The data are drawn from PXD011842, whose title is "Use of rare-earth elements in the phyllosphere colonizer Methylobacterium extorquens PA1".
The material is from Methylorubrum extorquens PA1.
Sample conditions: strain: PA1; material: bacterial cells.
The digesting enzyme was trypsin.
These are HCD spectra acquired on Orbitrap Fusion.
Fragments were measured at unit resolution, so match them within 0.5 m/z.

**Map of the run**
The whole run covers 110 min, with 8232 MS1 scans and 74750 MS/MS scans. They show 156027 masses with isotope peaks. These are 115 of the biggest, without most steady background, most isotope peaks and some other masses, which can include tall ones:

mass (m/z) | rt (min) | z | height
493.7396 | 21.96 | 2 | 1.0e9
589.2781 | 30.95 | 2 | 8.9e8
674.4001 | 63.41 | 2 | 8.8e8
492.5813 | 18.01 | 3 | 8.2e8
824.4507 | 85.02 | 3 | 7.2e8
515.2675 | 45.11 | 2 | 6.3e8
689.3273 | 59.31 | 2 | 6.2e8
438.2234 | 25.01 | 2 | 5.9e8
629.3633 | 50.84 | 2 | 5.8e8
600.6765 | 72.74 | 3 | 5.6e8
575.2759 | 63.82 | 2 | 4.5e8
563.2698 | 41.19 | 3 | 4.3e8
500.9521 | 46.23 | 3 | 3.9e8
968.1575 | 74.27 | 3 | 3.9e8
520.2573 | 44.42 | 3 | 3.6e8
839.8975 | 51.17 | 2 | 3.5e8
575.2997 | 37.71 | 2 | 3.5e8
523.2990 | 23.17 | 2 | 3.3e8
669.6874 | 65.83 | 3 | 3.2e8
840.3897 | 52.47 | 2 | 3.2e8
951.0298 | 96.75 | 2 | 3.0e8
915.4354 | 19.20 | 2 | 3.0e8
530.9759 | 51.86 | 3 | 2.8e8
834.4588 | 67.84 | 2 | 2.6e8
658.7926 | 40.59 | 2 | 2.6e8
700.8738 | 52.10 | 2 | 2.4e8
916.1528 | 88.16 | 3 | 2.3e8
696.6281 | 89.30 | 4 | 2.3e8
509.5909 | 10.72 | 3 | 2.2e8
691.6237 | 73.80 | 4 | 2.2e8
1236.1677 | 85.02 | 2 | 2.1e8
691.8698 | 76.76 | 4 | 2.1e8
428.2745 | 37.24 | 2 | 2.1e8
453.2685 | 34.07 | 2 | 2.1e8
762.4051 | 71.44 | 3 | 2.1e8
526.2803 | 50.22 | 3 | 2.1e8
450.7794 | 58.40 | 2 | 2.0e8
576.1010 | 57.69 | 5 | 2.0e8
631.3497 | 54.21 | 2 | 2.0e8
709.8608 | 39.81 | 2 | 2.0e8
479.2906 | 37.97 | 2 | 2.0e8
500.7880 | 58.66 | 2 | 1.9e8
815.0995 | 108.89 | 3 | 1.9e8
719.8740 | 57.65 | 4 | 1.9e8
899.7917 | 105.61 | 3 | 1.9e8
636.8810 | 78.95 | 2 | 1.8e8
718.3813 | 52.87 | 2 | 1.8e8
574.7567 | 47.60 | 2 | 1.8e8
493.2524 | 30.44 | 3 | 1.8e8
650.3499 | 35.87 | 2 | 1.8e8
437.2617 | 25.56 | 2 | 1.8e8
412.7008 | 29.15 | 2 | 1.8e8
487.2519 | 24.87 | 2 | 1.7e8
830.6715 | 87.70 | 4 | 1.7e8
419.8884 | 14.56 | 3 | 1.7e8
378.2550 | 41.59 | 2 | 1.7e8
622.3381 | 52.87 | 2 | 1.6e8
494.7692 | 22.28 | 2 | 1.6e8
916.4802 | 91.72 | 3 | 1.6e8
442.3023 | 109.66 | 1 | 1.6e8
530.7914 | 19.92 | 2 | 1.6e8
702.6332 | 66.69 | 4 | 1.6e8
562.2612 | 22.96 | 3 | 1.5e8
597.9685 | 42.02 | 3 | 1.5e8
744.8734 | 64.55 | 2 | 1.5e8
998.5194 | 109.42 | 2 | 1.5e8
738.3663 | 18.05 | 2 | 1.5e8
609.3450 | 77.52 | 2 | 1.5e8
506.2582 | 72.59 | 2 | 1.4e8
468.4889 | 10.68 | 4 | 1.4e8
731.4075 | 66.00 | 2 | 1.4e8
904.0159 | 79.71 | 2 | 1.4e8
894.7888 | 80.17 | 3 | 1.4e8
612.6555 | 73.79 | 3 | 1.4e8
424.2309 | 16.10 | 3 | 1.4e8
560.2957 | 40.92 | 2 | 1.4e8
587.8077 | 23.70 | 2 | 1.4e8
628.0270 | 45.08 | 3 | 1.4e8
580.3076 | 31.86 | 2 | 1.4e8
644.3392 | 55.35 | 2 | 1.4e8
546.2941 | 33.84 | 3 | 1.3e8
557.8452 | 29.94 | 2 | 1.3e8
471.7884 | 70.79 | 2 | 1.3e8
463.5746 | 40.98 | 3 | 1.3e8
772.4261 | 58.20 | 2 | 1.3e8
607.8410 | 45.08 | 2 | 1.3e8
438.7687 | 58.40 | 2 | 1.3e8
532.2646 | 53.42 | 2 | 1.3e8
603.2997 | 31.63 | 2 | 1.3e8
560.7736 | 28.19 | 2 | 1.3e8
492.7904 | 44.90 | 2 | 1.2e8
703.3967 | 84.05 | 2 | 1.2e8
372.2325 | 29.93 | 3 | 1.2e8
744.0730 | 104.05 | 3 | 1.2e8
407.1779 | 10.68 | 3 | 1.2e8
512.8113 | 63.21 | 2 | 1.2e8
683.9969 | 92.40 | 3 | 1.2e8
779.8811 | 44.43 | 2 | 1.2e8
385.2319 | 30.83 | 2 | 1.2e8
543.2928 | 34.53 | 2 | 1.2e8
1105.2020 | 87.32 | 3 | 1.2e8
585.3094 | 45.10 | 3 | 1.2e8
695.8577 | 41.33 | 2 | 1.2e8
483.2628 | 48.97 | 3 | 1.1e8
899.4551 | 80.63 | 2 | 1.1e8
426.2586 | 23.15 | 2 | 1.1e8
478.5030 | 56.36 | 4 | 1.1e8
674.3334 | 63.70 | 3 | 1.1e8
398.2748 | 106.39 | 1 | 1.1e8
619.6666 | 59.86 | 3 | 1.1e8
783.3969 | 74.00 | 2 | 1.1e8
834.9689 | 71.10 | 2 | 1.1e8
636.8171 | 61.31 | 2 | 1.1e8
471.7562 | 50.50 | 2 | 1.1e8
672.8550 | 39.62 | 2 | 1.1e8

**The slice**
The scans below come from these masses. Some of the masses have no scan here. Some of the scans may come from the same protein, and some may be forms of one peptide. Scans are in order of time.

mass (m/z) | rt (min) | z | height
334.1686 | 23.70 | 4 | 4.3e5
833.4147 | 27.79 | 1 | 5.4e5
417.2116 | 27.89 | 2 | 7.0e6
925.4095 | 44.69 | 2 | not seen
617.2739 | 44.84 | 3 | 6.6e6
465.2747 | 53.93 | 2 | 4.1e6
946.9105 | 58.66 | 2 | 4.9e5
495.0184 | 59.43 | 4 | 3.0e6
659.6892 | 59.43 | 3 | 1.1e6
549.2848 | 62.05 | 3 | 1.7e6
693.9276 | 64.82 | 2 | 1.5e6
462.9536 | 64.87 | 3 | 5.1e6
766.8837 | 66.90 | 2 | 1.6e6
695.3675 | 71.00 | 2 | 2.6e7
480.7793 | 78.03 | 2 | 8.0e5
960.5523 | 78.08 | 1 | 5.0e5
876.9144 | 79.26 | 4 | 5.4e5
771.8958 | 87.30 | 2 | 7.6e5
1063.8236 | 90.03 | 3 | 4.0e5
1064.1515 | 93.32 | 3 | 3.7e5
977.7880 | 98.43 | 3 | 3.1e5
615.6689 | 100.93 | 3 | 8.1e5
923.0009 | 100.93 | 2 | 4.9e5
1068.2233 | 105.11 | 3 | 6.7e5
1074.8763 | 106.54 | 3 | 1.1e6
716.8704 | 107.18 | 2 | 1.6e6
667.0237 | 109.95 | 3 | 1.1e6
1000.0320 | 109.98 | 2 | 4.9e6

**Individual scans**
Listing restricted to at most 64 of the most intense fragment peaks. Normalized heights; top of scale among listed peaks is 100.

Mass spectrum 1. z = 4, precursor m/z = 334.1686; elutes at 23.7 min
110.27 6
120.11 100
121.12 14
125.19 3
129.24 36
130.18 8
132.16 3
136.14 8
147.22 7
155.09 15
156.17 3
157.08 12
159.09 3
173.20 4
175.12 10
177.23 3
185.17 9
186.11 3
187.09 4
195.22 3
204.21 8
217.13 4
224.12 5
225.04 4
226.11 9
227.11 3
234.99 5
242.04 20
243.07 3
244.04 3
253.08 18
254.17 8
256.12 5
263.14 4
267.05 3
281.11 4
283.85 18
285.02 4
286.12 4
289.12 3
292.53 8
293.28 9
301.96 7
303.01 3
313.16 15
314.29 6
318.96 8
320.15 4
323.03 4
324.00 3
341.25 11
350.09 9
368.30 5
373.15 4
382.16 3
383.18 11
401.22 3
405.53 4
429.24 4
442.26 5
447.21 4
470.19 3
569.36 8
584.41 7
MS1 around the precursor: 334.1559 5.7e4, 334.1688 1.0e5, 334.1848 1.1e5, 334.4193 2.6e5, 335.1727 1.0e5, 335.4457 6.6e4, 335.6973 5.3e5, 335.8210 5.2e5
Fragment annotation: 147.22 [y1 +K], 204.21 [y2 +G], 584.41 [y5 +HDK], 350.09 [y6^2 +D], 185.17 [b2 +SP], 242.04 [b3 +G], 341.25 [b4 +V], 129.24 [y1-H2O], 157.08 [a2], 120.11 [F immonium]
Rank 1: SPGVFFDHDKGK (99%)
Source protein: DNA-directed RNA polymerase subunit beta (rpoB, A9W8N8, Methylorubrum extorquens)

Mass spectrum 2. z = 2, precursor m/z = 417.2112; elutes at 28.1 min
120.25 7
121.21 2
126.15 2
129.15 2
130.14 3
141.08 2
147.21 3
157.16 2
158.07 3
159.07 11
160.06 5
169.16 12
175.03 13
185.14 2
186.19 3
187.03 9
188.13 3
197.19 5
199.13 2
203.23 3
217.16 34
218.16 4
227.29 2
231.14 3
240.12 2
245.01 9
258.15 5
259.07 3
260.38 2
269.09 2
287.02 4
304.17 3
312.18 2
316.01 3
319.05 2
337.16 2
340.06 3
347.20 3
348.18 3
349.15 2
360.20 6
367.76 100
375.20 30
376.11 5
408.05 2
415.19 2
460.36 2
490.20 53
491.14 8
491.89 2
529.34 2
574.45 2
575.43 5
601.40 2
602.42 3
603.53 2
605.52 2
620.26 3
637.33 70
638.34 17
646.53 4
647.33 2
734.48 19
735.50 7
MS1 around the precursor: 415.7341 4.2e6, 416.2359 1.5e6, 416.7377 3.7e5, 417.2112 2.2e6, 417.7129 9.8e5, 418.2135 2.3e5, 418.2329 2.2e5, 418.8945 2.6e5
Fragment annotation: 175.03 [y1 +R], 304.17 [y2 +E], 375.20 [y3 +A], 490.20 [y4 +D], 637.33 [y5 +F], 734.48 [y6 +P], 367.76 [y6^2], 197.19 [b2 +VP], 158.07 [y1-NH3], 620.26 [y5-NH3], 169.16 [a2], 376.11 [y3 iso1], 491.14 [y4 iso1], 638.34 [y5 iso1], 735.50 [y6 iso1]
Rank 1: VPFDAER (99%)
Source protein: DNA-directed RNA polymerase subunit beta (rpoB, A9W8N8, Methylorubrum extorquens)

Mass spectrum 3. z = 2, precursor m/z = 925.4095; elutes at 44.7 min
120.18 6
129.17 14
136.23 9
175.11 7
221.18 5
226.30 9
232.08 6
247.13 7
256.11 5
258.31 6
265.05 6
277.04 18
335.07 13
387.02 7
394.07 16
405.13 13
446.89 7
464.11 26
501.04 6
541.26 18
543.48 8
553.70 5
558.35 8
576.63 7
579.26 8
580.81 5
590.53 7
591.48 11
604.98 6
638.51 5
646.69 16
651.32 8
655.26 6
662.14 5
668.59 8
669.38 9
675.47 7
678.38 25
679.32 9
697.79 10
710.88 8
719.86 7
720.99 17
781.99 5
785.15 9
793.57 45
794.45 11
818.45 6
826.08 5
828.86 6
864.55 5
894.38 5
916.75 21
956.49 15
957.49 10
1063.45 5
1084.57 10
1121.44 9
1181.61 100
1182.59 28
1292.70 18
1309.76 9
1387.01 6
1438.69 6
Fragment annotation: 175.11 [y1 +R], 579.26 [y4 +DEC(cam)], 678.38 [y5 +V], 956.49 [y7 +YD], 1084.57 [y8 +K], 1181.61 [y9 +P], 591.48 [y9^2], 1309.76 [y10 +Q], 1438.69 [y11 +E], 719.86 [y11^2], 541.26 [b4], 669.38 [b5 +Q], 894.38 [b7 +PK], 1292.70 [y10-NH3], 710.88 [y11-H2O^2], 247.13 [b2-H2O], 651.32 [b5-H2O], 793.57 [y12^2 or y6], 916.75 [precursor-H2O^2], 120.18 [F immonium], 679.32 [y5 iso1], 957.49 [y7 iso1], 1182.59 [y9 iso1]
Rank 1: YTFEQPKYDVDEC(cam)R (99%)
Source protein: DNA-directed RNA polymerase subunit beta (rpoB, A9W8N8, Methylorubrum extorquens)

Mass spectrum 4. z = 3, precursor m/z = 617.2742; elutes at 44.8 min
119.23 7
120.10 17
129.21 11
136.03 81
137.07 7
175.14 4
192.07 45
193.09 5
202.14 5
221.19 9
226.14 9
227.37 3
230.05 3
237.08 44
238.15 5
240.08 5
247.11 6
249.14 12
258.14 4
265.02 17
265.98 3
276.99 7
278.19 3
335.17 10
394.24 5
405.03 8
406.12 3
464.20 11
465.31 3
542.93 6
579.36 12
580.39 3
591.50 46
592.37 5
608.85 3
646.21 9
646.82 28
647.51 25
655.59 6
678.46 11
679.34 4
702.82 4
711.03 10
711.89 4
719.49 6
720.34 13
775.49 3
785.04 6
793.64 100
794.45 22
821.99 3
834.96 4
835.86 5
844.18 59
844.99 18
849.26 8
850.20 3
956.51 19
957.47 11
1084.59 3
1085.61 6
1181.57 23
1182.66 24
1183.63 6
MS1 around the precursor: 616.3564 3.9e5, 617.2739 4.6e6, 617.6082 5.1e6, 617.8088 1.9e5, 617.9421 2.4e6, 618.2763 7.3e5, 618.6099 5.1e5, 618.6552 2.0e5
The same neutral mass as scan 3, in a different charge state and at about the same time. Recurring here: scan 3's y1, y4, y5, y7, y8, y9 and y9^2.
Fragment annotation: 175.14 [y1 +R], 335.17 [y2 +C(cam)], 464.20 [y3 +E], 579.36 [y4 +D], 678.46 [y5 +V], 956.51 [y7 +YD], 1084.59 [y8 +K], 542.93 [y8^2], 1181.57 [y9 +P], 591.50 [y9^2], 655.59 [y10^2 +Q], 793.64 [y12^2 +FE], 844.18 [y13^2 +T], 265.02 [b2 +YT], 775.49 [y6-H2O], 711.03 [y11-H2O^2], 834.96 [y13-H2O^2], 247.11 [b2-H2O], 394.24 [b3-H2O], 237.08 [a2], 120.10 [F immonium], 136.03 [Y immonium], 465.31 [y3 iso1], 580.39 [y4 iso1], 679.34 [y5 iso1], 957.47 [y7 iso1]
Rank 1: YTFEQPKYDVDEC(cam)R (99%)
Source protein: DNA-directed RNA polymerase subunit beta (rpoB, A9W8N8, Methylorubrum extorquens)

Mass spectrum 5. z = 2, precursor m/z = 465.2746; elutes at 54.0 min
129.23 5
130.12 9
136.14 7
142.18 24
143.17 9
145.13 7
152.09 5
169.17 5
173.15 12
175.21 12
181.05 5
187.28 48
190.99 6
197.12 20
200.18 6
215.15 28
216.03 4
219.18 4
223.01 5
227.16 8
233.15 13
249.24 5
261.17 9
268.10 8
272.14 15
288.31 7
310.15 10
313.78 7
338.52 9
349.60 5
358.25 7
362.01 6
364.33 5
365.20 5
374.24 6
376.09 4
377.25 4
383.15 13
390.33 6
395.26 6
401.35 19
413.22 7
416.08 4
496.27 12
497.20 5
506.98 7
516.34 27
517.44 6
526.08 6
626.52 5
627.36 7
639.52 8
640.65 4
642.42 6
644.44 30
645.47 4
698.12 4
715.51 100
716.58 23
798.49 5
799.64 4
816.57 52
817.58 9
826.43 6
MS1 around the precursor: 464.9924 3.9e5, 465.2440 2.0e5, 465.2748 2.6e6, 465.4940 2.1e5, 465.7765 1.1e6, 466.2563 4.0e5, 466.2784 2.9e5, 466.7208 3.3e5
Fragment annotation: 175.21 [y1 +R], 288.31 [y2 +L], 401.35 [y3 +L], 516.34 [y4 +D], 644.44 [y5 +Q], 715.51 [y6 +A], 358.25 [y6^2], 816.57 [y7 +T], 215.15 [b2 +IT], 642.42 [b6], 626.52 [y5-H2O], 627.36 [y5-NH3], 798.49 [y7-H2O], 197.12 [b2-H2O], 187.28 [a2], 517.44 [y4 iso1], 645.47 [y5 iso1], 716.58 [y6 iso1], 817.58 [y7 iso1]
Rank 1: ITAQDLLR (99%)
Source protein: Acetyl-coenzyme A carboxylase carboxyl transferase subunit alpha (accA, A0A1S1P006, Methylorubrum extorquens)

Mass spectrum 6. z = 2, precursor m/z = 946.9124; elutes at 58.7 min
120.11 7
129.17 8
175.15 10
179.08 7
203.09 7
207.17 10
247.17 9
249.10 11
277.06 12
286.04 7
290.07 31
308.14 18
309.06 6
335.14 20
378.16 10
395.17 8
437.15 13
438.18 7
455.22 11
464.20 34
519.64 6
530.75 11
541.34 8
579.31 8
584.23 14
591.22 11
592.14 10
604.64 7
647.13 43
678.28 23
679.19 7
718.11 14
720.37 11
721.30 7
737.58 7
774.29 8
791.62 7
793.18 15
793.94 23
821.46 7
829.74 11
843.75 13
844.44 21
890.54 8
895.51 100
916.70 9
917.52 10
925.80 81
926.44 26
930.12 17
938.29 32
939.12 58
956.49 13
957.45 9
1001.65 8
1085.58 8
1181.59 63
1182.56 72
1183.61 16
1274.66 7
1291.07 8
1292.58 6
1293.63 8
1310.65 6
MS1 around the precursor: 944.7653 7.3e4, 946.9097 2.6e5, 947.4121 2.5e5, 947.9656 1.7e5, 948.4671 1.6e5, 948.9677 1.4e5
Relative to scan 3, this peptide measures about 43.01 Da heavier. Recurring here: scan 3's y1, y4, y5, y7, y9 and y9^2. Shifted by that mass: scan 3's b4 to 584.23.
Fragment annotation: 175.15 [y1 +R], 335.14 [y2 +C(cam)], 464.20 [y3 +E], 579.31 [y4 +D], 678.28 [y5 +V], 956.49 [y7 +YD], 1181.59 [y9 +PK], 591.22 [y9^2], 207.17 [b1 +(carb)-Y], 308.14 [b2 +T], 455.22 [b3 +F], 584.23 [b4 +E], 1292.58 [y10-NH3], 290.07 [b2-H2O], 437.15 [b3-H2O], 179.08 [a1], 938.29 [precursor-H2O^2], 120.11 [F immonium], 679.19 [y5 iso1], 957.45 [y7 iso1]
Rank 1: (carb)-YTFEQPKYDVDEC(cam)R (90%)
Source protein: DNA-directed RNA polymerase subunit beta (rpoB, A9W8N8, Methylorubrum extorquens)

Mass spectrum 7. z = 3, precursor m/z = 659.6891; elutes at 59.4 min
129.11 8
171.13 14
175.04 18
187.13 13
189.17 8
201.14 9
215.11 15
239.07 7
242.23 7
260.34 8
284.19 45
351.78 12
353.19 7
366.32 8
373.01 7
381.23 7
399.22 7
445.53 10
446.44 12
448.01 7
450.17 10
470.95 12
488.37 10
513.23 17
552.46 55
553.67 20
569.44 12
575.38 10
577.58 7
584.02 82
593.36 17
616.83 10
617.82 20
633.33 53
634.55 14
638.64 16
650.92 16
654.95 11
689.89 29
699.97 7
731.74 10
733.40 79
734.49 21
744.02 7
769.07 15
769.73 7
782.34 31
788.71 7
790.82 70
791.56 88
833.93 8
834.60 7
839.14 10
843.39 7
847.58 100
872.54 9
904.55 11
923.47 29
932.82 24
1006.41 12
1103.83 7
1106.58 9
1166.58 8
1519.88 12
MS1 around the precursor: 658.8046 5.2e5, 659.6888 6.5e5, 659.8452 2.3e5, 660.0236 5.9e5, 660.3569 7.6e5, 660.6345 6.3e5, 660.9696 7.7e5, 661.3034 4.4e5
Fragment annotation: 175.04 [y1 +R], 470.95 [y9^2], 1166.58 [y11 +PE], 584.02 [y11^2], 633.33 [y12^2 +V], 689.89 [y13^2 +I], 733.40 [y14^2 +S], 790.82 [y15^2 +D], 847.58 [y16^2 +I], 932.82 [y18^2 +GI], 171.13 [b2 +LG], 284.19 [b3 +I], 923.47 [y9-NH3 or y18-H2O^2]
Rank 1: LGIIDSIVPEATGGAHRDR (99%)
Source protein: Acetyl-coenzyme A carboxylase carboxyl transferase subunit alpha (accA, A0A1S1P006, Methylorubrum extorquens)

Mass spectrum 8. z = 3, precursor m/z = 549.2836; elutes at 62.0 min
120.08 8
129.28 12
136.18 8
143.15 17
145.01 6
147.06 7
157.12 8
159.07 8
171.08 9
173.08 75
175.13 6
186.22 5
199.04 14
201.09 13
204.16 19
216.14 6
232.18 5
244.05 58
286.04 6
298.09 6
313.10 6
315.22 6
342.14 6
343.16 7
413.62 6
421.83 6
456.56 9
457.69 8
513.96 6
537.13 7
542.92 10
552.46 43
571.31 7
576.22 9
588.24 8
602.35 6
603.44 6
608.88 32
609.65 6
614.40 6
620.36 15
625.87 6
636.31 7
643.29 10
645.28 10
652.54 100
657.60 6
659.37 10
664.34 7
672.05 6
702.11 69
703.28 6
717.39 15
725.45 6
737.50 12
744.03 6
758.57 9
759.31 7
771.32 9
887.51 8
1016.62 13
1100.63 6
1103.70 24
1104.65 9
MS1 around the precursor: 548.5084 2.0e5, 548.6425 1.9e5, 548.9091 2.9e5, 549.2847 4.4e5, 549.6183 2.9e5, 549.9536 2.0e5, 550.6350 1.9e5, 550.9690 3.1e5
Fragment annotation: 147.06 [y1 +K], 204.16 [y2 +G], 602.35 [y5 +RLE], 659.37 [y6 +G], 758.57 [y7 +V], 887.51 [y8 +E], 1016.62 [y9 +E], 1103.70 [y10 +S], 552.46 [y10^2], 608.88 [y11^2 +I], 652.54 [y12^2 +S], 702.11 [y13^2 +V], 737.50 [y14^2 +A], 173.08 [b2 +DG], 244.05 [b3 +A], 343.16 [b4 +V], 759.31 [b8], 657.60 [b13^2], 186.22 [y2-H2O], 145.01 [a2], 216.14 [a3], 1104.65 [y10 iso1]
Rank 1: DGAVSISEEVGRLEGK (99%)
Source protein: Acetyl-coenzyme A carboxylase carboxyl transferase subunit alpha (accA, A0A1S1P006, Methylorubrum extorquens)

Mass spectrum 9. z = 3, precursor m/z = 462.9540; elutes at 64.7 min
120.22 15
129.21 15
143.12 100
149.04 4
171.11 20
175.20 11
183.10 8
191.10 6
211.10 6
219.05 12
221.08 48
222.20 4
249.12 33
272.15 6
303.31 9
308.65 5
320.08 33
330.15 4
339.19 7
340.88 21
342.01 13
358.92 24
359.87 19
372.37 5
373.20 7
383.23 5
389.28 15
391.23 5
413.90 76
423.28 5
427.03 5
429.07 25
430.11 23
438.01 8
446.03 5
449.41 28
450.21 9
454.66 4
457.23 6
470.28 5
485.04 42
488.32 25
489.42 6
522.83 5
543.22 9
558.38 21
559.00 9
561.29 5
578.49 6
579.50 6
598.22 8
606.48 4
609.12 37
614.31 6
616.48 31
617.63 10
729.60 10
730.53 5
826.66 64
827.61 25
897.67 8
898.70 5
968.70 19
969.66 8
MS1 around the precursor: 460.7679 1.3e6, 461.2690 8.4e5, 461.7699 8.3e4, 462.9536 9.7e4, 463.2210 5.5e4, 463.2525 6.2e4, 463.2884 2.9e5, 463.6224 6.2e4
Fragment annotation: 175.20 [y1 +R], 389.28 [y3 +TL], 488.32 [y4 +V], 616.48 [y5 +K], 729.60 [y6 +L], 826.66 [y7 +P], 413.90 [y7^2], 897.67 [y8 +A], 449.41 [y8^2], 968.70 [y9 +A], 485.04 [y9^2], 558.38 [y10^2 +F], 609.12 [y11^2 +T], 171.11 [b2 +GI], 561.29 [b6], 470.28 [y4-H2O], 143.12 [a2], 391.23 [a4], 120.22 [F immonium], 489.42 [y4 iso1], 617.63 [y5 iso1], 730.53 [y6 iso1], 827.61 [y7 iso1], 898.70 [y8 iso1], 969.66 [y9 iso1]
Rank 1: GITFAAPLKVTLR (99%)
Source protein: DNA-directed RNA polymerase subunit beta (rpoB, A9W8N8, Methylorubrum extorquens)

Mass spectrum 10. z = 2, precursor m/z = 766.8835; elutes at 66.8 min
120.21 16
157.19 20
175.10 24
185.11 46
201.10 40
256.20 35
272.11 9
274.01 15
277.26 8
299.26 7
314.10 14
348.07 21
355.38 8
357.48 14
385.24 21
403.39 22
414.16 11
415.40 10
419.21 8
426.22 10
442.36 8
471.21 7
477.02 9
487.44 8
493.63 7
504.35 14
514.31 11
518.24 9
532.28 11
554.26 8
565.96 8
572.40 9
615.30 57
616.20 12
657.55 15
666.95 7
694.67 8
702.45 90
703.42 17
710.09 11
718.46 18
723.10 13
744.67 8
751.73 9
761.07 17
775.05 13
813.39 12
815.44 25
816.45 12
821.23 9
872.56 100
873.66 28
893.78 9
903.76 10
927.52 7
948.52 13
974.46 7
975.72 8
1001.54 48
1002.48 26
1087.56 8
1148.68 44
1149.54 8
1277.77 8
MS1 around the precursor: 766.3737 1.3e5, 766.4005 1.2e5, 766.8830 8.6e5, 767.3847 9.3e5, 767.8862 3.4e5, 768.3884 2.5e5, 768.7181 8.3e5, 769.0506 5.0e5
Fragment annotation: 175.10 [y1 +R], 274.01 [y2 +V], 403.39 [y3 +E], 518.24 [y4 +D], 615.30 [y5 +P], 702.45 [y6 +S], 815.44 [y7 +L], 872.56 [y8 +G], 1001.54 [y9 +E], 1148.68 [y10 +F], 1277.77 [y11 +E], 185.11 [b2 +AL], 256.20 [b3 +A], 385.24 [b4 +E], 532.28 [b5 +F], 718.46 [b7 +EG], 514.31 [b5-H2O], 813.39 [b8-H2O], 504.35 [a5], 157.19 [a2 or y1-H2O], 120.21 [F immonium], 616.20 [y5 iso1], 703.42 [y6 iso1], 816.45 [y7 iso1], 873.66 [y8 iso1], 1002.48 [y9 iso1], 1149.54 [y10 iso1]
Rank 1: ALAEFEGLSPDEVR (99%)
Source protein: Acetyl-coenzyme A carboxylase carboxyl transferase subunit alpha (accA, A0A1S1P006, Methylorubrum extorquens)

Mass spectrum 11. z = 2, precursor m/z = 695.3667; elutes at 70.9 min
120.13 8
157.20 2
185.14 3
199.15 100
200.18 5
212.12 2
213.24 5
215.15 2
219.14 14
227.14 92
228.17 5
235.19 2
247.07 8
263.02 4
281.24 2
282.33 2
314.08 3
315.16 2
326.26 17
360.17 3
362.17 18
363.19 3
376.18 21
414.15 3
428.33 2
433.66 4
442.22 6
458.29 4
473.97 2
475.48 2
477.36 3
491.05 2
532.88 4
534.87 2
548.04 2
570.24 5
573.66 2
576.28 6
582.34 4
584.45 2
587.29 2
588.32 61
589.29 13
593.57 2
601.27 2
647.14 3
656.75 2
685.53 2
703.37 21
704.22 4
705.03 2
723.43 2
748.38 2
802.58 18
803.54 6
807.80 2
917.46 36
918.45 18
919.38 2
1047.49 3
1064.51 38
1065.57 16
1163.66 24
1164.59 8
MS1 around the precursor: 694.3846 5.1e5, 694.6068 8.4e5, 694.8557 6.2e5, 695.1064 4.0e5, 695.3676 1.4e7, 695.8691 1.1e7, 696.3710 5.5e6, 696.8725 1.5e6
Fragment annotation: 376.18 [y4], 703.37 [y7 +DPD], 917.46 [y9 +DV], 1064.51 [y10 +F], 532.88 [y10^2], 1163.66 [y11 +V], 582.34 [y11^2], 227.14 [b2 +LI], 326.26 [b3 +V], 1047.49 [y10-NH3], 199.15 [a2], 588.32 [y6 or b5], 802.58 [b7 or y8], 120.13 [F immonium], 704.22 [y7 iso1], 918.45 [y9 iso1], 1065.57 [y10 iso1], 1164.59 [y11 iso1]
Rank 1: LIVFDVDPDTGAK (99%)
Source protein: DNA-directed RNA polymerase subunit beta (rpoB, A9W8N8, Methylorubrum extorquens)

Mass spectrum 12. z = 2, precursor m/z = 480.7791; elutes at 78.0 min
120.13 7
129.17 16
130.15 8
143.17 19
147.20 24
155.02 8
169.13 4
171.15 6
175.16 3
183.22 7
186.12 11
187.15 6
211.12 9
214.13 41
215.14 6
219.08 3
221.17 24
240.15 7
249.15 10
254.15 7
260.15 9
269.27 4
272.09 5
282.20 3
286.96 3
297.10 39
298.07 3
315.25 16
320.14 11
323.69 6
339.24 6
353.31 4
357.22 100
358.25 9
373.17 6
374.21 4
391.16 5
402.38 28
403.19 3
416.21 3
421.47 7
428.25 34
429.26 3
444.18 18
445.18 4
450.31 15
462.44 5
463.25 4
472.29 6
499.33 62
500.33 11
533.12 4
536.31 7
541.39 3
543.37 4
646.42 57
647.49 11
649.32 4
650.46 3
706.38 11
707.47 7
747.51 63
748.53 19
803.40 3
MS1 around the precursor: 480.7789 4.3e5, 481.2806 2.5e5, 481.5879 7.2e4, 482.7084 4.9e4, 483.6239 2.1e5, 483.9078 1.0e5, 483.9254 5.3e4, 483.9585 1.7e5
Fragment annotation: 147.20 [y1 +K], 260.15 [y2 +L], 357.22 [y3 +P], 428.25 [y4 +A], 499.33 [y5 +A], 646.42 [y6 +F], 323.69 [y6^2], 747.51 [y7 +T], 214.13 [b2 +(carb)-GI], 315.25 [b3 +T], 129.17 [y1-H2O], 339.24 [y3-H2O], 297.10 [b3-H2O], 444.18 [b4-H2O], 186.12 [a2], 120.13 [F immonium], 358.25 [y3 iso1], 429.26 [y4 iso1], 445.18 [b4-H2O iso1], 500.33 [y5 iso1], 647.49 [y6 iso1], 748.53 [y7 iso1]
Rank 1: (carb)-GITFAAPLK (85%)
Source protein: DNA-directed RNA polymerase subunit beta (rpoB, A9W8N8, Methylorubrum extorquens)

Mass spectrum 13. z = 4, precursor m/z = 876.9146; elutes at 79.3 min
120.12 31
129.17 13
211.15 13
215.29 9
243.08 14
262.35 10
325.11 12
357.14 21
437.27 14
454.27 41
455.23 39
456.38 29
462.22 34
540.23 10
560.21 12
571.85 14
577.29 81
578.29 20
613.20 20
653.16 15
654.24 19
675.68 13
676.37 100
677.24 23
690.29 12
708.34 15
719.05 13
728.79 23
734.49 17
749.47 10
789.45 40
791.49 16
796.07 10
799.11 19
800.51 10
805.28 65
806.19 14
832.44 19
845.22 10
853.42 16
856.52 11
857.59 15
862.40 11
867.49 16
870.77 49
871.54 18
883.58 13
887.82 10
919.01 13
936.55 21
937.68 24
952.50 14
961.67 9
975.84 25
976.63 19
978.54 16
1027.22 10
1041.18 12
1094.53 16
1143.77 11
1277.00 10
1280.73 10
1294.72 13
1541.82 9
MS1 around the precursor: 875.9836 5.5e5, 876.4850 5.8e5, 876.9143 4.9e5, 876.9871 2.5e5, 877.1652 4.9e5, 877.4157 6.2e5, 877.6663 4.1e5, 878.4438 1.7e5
Fragment annotation: 462.22 [y4], 577.29 [y5 +N(deam)], 676.37 [y6 +V], 789.45 [y7 +I], 936.55 [y8 +F], 1094.53 [y10 +GT], 883.58 [y16^2], 800.51 [b7], 571.85 [b10^2 +QDV], 719.05 [b12^2 +YM], 805.28 [b14^2 +GD], 870.77 [b15^2 +M], 919.01 [b16^2 +P], 613.20 [b16^3], 975.84 [b17^2 +L], 1041.18 [b18^2 +M], 1541.82 [b28-H2O^2], 120.12 [F immonium], 578.29 [y5 iso1], 677.24 [y6 iso1]
Rank 1: SVKDIKEQDVYMGDMPLMTDNGTFIVN(deam)GTER (98%)
Source protein: DNA-directed RNA polymerase subunit beta (rpoB, A9W8N8, Methylorubrum extorquens)

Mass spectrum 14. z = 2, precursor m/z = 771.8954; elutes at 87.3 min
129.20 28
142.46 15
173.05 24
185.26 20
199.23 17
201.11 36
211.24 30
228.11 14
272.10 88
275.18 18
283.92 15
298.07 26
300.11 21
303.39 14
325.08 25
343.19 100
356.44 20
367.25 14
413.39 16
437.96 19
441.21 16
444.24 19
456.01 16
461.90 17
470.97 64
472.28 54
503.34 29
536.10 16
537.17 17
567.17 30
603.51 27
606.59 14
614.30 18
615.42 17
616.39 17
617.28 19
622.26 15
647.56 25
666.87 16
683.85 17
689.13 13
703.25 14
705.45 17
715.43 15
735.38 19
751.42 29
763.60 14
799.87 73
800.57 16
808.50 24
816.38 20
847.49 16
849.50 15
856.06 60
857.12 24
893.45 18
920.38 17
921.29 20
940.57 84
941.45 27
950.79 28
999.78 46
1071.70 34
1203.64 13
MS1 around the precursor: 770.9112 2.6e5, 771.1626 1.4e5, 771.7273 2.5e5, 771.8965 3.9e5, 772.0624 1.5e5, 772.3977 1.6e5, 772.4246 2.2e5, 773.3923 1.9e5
Fragment annotation: 275.18 [y2 +QK], 503.34 [y4 +EV], 616.39 [y5 +I], 940.57 [y8 +PNL], 470.97 [y8^2], 1071.70 [y9 +M], 173.05 [b1 +(carb)-E], 272.10 [b2 +V], 343.19 [b3 +A], 472.28 [b4 +E], 444.24 [a4], 941.45 [y8 iso1]
Rank 1: (carb)-EVAEMPNLIEVQK (90%)
Source protein: DNA-directed RNA polymerase subunit beta (rpoB, A9W8N8, Methylorubrum extorquens)

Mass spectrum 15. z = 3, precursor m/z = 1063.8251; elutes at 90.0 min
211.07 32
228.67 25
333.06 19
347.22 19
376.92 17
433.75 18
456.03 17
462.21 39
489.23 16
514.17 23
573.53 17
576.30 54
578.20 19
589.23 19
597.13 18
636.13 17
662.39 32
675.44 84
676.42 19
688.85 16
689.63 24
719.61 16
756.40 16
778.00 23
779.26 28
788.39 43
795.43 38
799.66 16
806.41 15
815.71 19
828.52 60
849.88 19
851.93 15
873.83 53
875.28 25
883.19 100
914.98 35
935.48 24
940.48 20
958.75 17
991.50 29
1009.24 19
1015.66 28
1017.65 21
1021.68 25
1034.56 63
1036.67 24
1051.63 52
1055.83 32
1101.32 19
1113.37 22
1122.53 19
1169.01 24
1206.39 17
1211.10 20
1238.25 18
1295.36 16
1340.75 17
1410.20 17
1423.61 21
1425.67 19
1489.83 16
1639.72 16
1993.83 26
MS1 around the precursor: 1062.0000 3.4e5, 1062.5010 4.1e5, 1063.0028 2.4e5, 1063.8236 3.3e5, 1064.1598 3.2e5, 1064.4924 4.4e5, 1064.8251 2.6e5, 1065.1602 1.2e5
Fragment annotation: 462.21 [y4], 576.30 [y5 +N], 675.44 [y6 +V], 788.39 [y7 +I], 935.48 [y8 +F], 1036.67 [y9 +T], 1423.61 [y13], 778.00 [y14^2 +M], 883.19 [y16^2 +PL], 1034.56 [y19^2 +GDM], 828.52 [b7], 991.50 [b8 +Y], 1122.53 [b9 +M], 1425.67 [b12 +GDM], 211.07 [b2-H2O], 676.42 [y6 iso1]
Rank 1: DIKEQDVYMGDMPLMTDNGTFIVNGTER (90%)
Source protein: DNA-directed RNA polymerase subunit beta (rpoB, A9W8N8, Methylorubrum extorquens)

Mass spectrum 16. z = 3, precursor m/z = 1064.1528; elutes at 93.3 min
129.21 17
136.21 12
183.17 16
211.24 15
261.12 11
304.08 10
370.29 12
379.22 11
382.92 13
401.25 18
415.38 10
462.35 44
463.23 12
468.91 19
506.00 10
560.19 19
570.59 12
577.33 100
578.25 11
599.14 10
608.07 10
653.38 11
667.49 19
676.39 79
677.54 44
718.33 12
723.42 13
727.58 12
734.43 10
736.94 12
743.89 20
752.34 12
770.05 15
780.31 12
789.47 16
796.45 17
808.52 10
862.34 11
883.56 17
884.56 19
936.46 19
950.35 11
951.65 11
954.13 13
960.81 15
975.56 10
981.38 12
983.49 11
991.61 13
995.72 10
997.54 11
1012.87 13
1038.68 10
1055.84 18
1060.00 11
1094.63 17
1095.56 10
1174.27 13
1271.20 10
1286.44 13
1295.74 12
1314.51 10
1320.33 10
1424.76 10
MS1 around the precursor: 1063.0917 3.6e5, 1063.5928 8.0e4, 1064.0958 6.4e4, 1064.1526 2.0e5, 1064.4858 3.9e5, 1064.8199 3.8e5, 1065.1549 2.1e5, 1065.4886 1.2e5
Relative to scan 15, the neutral mass is about 0.98 Da heavier. Recurring here: scan 15's b8, y4 and y16^2.
Fragment annotation: 304.08 [y2 +ER], 462.35 [y4 +GT], 577.33 [y5 +N(deam)], 676.39 [y6 +V], 789.47 [y7 +I], 936.46 [y8 +F], 468.91 [y8^2], 1094.63 [y10 +GT], 1424.76 [y13 +TDN], 883.56 [y16^2 +PLM], 991.61 [b8], 997.54 [y18-H2O^2], 211.24 [b2-H2O], 136.21 [Y immonium], 463.23 [y4 iso1], 578.25 [y5 iso1], 677.54 [y6 iso1], 1095.56 [y10 iso1]
Rank 1: DIKEQDVYMGDMPLMTDNGTFIVN(deam)GTER (85%)
Source protein: DNA-directed RNA polymerase subunit beta (rpoB, A9W8N8, Methylorubrum extorquens)

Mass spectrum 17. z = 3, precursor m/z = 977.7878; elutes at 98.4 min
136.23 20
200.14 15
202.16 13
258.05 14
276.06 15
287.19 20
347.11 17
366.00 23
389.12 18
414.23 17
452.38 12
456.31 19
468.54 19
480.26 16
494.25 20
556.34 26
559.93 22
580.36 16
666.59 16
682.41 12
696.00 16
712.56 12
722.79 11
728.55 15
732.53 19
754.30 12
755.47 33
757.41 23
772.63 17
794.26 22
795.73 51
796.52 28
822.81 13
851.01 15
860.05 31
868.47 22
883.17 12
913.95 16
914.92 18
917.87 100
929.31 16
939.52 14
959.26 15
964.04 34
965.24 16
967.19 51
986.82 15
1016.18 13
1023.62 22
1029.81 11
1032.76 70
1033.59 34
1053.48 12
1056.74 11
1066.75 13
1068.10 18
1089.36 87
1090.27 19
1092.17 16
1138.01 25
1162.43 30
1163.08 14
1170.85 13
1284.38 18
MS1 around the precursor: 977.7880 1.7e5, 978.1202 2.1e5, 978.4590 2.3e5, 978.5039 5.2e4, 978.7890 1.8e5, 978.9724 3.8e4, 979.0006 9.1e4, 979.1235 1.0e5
Fragment annotation: 682.41 [y13^2], 795.73 [y15^2 +PE], 860.05 [y16^2 +E], 917.87 [y17^2 +D], 967.19 [y18^2 +V], 1032.76 [y19^2 +M], 1089.36 [y20^2 +L], 1284.38 [y23^2 +DQF], 202.16 [b2 +(carb)-AS], 755.47 [b6], 868.47 [b7 +L], 347.11 [b3-H2O], 480.26 [y4 or b4], 1162.43 [b21^2 or y21^2], 136.23 [Y immonium]
Rank 1: (carb)-ASYDQFLMVDEPEGGRADEGLQSVFK (30%)
Source protein: DNA-directed RNA polymerase subunit beta (rpoB, A9W8N8, Methylorubrum extorquens), if the peptide is right

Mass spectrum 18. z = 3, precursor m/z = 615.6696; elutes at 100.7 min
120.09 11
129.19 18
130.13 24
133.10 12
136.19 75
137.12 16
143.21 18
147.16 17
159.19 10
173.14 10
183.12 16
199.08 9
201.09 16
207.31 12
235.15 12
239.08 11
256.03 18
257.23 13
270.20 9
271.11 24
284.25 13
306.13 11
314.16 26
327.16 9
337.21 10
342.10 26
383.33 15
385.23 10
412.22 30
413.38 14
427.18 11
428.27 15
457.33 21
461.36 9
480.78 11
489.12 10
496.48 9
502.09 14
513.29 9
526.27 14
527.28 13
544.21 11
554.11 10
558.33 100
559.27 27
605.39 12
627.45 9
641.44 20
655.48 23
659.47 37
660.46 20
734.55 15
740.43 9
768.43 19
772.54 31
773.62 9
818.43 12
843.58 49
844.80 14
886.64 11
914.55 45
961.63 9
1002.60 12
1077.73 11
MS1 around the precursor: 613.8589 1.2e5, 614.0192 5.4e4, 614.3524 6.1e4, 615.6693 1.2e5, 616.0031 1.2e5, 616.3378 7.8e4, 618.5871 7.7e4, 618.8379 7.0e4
Fragment annotation: 147.16 [y1 +K], 461.36 [y3 +WQ], 558.33 [y4 +P], 659.47 [y5 +T], 772.54 [y6 +L], 843.58 [y7 +A], 914.55 [y8 +A], 1077.73 [y9 +Y], 143.21 [b2 +AA], 271.11 [b3 +Q], 342.10 [b4 +A], 526.27 [b6 +LA], 655.48 [b7 +E], 768.43 [b8 +I], 1002.60 [b10 +YA], 502.09 [b10^2], 129.19 [y1-H2O], 130.13 [y1-NH3], 641.44 [y5-H2O], 136.19 [Y immonium], 159.19 [W immonium], 559.27 [y4 iso1], 773.62 [y6 iso1]
Rank 1: AAQALAEIYAALTPWQK (99%)
Source protein: Acetyl-coenzyme A carboxylase carboxyl transferase subunit alpha (accA, A0A1S1P006, Methylorubrum extorquens)

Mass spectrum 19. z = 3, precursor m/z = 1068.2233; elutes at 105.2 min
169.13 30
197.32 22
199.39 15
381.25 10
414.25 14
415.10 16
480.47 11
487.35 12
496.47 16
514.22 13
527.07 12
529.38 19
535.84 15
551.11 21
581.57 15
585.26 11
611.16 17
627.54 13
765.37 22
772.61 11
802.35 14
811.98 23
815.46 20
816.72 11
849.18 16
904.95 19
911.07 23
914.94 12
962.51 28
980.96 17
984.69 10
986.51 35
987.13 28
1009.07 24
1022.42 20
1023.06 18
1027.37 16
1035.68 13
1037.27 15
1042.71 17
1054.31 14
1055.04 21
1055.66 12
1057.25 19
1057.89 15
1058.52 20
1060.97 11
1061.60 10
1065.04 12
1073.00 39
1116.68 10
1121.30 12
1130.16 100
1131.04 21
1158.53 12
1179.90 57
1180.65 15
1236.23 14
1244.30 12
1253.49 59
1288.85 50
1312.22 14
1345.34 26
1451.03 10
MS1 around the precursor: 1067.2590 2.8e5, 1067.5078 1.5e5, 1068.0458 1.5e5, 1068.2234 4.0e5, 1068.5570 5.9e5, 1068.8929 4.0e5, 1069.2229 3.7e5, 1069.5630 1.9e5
Fragment annotation: 815.46 [y8], 849.18 [y16^2], 986.51 [y19^2 +GAF], 1022.42 [y20^2 +A], 1073.00 [y21^2 +T], 1130.16 [y22^2 +D], 1179.90 [y23^2 +V], 1253.49 [y24^2 +F], 1288.85 [y25^2 +A], 1345.34 [y26^2 +L], 415.10 [b4], 514.22 [b5 +V], 627.54 [b6 +L], 802.35 [b16^2], 1116.68 [b22^2], 1244.30 [y24-H2O^2]
Rank 1: FGLPVLAFVDTAGAFPGIEAEERGQAEAIAR (90%)
Source protein: Acetyl-coenzyme A carboxylase carboxyl transferase subunit alpha (accA, A0A1S1P006, Methylorubrum extorquens)

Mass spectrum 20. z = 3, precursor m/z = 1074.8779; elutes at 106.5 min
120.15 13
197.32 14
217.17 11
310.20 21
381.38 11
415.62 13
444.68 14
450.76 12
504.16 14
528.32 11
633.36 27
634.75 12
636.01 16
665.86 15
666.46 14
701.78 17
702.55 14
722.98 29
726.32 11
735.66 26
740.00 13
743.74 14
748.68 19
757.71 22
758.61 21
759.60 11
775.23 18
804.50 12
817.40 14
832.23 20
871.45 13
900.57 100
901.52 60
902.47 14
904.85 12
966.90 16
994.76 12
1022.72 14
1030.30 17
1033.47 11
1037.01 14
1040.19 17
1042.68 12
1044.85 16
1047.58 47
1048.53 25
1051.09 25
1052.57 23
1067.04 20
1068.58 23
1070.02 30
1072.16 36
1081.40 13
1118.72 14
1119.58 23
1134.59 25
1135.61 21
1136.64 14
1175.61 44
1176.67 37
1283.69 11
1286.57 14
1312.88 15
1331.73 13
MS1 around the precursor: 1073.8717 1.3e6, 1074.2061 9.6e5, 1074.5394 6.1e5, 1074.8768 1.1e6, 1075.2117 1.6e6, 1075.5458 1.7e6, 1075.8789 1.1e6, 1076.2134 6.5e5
Fragment annotation: 504.16 [y4], 633.36 [y5 +E], 900.57 [y8 +PGI], 450.76 [y8^2], 1047.58 [y9 +F], 1118.72 [y10 +A], 1175.61 [y11 +G], 817.40 [b7], 1134.59 [b10 +FGL], 665.86 [b12^2 +PV], 528.32 [b5-H2O], 217.17 [a2 or y3^2], 120.15 [F immonium], 901.52 [y8 iso1], 1048.53 [y9 iso1], 1135.61 [b10 iso1], 1176.67 [y11 iso1]
Rank 1: LMETADRFGLPVLAFVDTAGAFPGIEAEER (90%)
Source protein: Acetyl-coenzyme A carboxylase carboxyl transferase subunit alpha (accA, A0A1S1P006, Methylorubrum extorquens)

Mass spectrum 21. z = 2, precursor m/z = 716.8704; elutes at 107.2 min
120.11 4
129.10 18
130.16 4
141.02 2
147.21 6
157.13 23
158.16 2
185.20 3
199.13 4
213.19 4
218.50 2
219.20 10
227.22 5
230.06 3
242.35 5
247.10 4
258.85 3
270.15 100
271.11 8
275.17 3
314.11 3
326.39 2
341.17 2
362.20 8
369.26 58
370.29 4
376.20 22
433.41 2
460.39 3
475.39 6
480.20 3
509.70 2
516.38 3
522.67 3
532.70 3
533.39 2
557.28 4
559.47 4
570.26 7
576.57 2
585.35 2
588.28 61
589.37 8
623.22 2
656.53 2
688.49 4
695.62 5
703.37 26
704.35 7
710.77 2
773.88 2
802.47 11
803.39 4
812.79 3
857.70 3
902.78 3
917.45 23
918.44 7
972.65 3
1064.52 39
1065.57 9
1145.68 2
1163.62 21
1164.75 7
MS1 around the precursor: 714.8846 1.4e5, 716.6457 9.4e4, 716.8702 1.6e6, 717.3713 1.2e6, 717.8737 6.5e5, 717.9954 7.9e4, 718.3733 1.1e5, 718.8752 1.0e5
Against scan 11, the neutral mass is about 43.01 Da heavier. Recurring here: scan 11's y4, y7, y9, y10 and y11. Moved by the same mass: scan 11's b2 to 270.15, b3 to 369.26.
Fragment annotation: 147.21 [y1 +K], 275.17 [y3 +GA], 376.20 [y4 +T], 588.28 [y6 +PD], 703.37 [y7 +D], 802.47 [y8 +V], 917.45 [y9 +D], 1064.52 [y10 +F], 1163.62 [y11 +V], 157.13 [b1 +(carb)-L], 270.15 [b2 +I], 369.26 [b3 +V], 516.38 [b4 +F], 570.26 [y6-H2O], 242.35 [a2], 129.10 [a1 or y1-H2O], 120.11 [F immonium], 370.29 [b3 iso1], 589.37 [y6 iso1], 704.35 [y7 iso1], 803.39 [y8 iso1], 918.44 [y9 iso1], 1065.57 [y10 iso1], 1164.75 [y11 iso1]
Rank 1: (carb)-LIVFDVDPDTGAK (85%)
Source protein: DNA-directed RNA polymerase subunit beta (rpoB, A9W8N8, Methylorubrum extorquens)

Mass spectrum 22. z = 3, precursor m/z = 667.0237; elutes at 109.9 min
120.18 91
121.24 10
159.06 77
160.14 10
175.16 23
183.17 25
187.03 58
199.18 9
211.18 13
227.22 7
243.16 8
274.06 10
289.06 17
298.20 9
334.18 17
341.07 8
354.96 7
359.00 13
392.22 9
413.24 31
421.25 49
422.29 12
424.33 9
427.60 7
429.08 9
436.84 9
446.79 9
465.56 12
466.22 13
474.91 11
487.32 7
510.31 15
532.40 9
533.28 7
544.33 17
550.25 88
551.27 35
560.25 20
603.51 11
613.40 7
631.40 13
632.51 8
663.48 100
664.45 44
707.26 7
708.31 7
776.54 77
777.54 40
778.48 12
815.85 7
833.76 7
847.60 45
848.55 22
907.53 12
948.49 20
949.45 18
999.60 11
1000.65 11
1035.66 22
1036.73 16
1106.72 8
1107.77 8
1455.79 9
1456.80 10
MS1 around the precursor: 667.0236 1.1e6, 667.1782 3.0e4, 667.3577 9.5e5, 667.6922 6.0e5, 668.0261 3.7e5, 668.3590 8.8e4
Fragment annotation: 175.16 [y1 +R], 274.06 [y2 +V], 421.25 [y3 +F], 211.18 [y3^2], 550.25 [y4 +E], 663.48 [y5 +L], 776.54 [y6 +L], 847.60 [y7 +A], 424.33 [y7^2], 948.49 [y8 +T], 474.91 [y8^2], 1035.66 [y9 +S], 1106.72 [y10 +A], 1455.79 [y13 +SDF], 833.76 [y15^2 +PI], 187.03 [b2 +SV], 334.18 [b3 +F], 544.33 [b5 +PI], 631.40 [b6 +S], 532.40 [y4-H2O], 413.24 [b4-H2O], 613.40 [b6-H2O], 159.06 [a2], 603.51 [b12-H2O^2 or a6], 120.18 [F immonium], 422.29 [y3 iso1], 551.27 [y4 iso1], 664.45 [y5 iso1], 777.54 [y6 iso1], 848.55 [y7 iso1], 1036.73 [y9 iso1]
Rank 1: SVFPISDFASTALLEFVR (99%)
Source protein: DNA-directed RNA polymerase subunit beta (rpoB, A9W8N8, Methylorubrum extorquens)

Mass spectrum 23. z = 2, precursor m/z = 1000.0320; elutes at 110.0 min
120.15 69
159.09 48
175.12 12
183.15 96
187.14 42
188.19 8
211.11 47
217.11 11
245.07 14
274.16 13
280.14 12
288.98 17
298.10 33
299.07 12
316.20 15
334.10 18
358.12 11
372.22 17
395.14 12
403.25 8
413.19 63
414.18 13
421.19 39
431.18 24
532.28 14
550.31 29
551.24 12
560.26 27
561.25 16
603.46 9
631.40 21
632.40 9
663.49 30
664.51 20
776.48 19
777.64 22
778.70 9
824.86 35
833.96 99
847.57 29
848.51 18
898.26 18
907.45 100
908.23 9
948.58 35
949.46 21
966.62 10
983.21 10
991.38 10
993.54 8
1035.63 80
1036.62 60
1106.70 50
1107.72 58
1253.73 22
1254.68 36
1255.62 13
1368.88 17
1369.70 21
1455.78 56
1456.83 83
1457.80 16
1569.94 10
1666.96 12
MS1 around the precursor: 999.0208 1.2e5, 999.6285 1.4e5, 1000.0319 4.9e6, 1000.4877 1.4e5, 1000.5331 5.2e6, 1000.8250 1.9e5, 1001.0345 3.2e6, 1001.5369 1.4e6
The same neutral mass as scan 22, at another charge and at about the same time. Recurring here: scan 22's y4, y5, y6, y7, y8, y9, y10 and y13.
Fragment annotation: 175.12 [y1 +R], 274.16 [y2 +V], 421.19 [y3 +F], 550.31 [y4 +E], 663.49 [y5 +L], 776.48 [y6 +L], 847.57 [y7 +A], 948.58 [y8 +T], 1035.63 [y9 +S], 1106.70 [y10 +A], 1253.73 [y11 +F], 1368.88 [y12 +D], 1455.78 [y13 +S], 907.45 [y16^2 +FPI], 187.14 [b2 +SV], 334.10 [b3 +F], 431.18 [b4 +P], 631.40 [b6 +IS], 532.28 [y4-H2O], 316.20 [b3-H2O], 413.19 [b4-H2O], 159.09 [a2], 603.46 [a6], 403.25 [a4 or y3-H2O], 991.38 [precursor-H2O^2], 120.15 [F immonium], 414.18 [b4-H2O iso1], 551.24 [y4 iso1], 632.40 [b6 iso1], 848.51 [y7 iso1], 949.46 [y8 iso1], 1036.62 [y9 iso1]
Rank 1: SVFPISDFASTALLEFVR (99%)
Source protein: DNA-directed RNA polymerase subunit beta (rpoB, A9W8N8, Methylorubrum extorquens)

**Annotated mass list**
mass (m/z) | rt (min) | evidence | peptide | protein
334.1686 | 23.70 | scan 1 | SPGVFFDHDKGK | rpoB
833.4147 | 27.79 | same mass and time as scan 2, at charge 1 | VPFDAER | rpoB
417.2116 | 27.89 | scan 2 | VPFDAER | rpoB
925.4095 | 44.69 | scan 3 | YTFEQPKYDVDEC(cam)R | rpoB
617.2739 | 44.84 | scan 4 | YTFEQPKYDVDEC(cam)R | rpoB
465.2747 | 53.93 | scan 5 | ITAQDLLR | accA
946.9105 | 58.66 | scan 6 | (carb)-YTFEQPKYDVDEC(cam)R | rpoB
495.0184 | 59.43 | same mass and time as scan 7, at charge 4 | LGIIDSIVPEATGGAHRDR | accA
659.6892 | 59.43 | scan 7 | LGIIDSIVPEATGGAHRDR | accA
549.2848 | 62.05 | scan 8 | DGAVSISEEVGRLEGK | accA
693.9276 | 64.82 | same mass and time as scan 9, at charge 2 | GITFAAPLKVTLR | rpoB
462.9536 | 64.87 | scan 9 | GITFAAPLKVTLR | rpoB
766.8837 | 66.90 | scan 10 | ALAEFEGLSPDEVR | accA
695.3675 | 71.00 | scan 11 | LIVFDVDPDTGAK | rpoB
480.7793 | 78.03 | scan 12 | (carb)-GITFAAPLK | rpoB
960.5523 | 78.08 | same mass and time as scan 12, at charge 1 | (carb)-GITFAAPLK | rpoB
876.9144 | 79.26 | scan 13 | SVKDIKEQDVYMGDMPLMTDNGTFIVN(deam)GTER | rpoB
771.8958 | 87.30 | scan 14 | (carb)-EVAEMPNLIEVQK | rpoB
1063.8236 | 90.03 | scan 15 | DIKEQDVYMGDMPLMTDNGTFIVNGTER | rpoB
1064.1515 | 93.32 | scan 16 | DIKEQDVYMGDMPLMTDNGTFIVN(deam)GTER | rpoB
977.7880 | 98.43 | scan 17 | (carb)-ASYDQFLMVDEPEGGRADEGLQSVFK (only a guess) | rpoB, if the peptide is right
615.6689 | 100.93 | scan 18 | AAQALAEIYAALTPWQK | accA
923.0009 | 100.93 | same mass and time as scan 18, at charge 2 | AAQALAEIYAALTPWQK | accA
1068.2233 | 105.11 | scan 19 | FGLPVLAFVDTAGAFPGIEAEERGQAEAIAR | accA
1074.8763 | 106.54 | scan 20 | LMETADRFGLPVLAFVDTAGAFPGIEAEER | accA
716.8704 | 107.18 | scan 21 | (carb)-LIVFDVDPDTGAK | rpoB
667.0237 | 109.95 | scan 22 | SVFPISDFASTALLEFVR | rpoB
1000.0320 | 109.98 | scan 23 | SVFPISDFASTALLEFVR | rpoB

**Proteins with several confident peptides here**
- Scans 1, 2, 3, 4, 6, 9, 11, 12, 13, 14, 15, 16, 21, 22 and 23: 10 peptides of DNA-directed RNA polymerase subunit beta (rpoB, A9W8N8, Methylorubrum extorquens). These scans cover residues 20-32, 59-90, 93-149, 158-169 and 245-251 of its 1376 residues. Scan 17 may belong here too.
- Scans 5, 7, 8, 10, 18, 19 and 20: 7 peptides of Acetyl-coenzyme A carboxylase carboxyl transferase subunit alpha (accA, A0A1S1P006, Methylorubrum extorquens). These scans cover residues 31-63, 146-183, 253-279 and 293-306 of its 320 residues.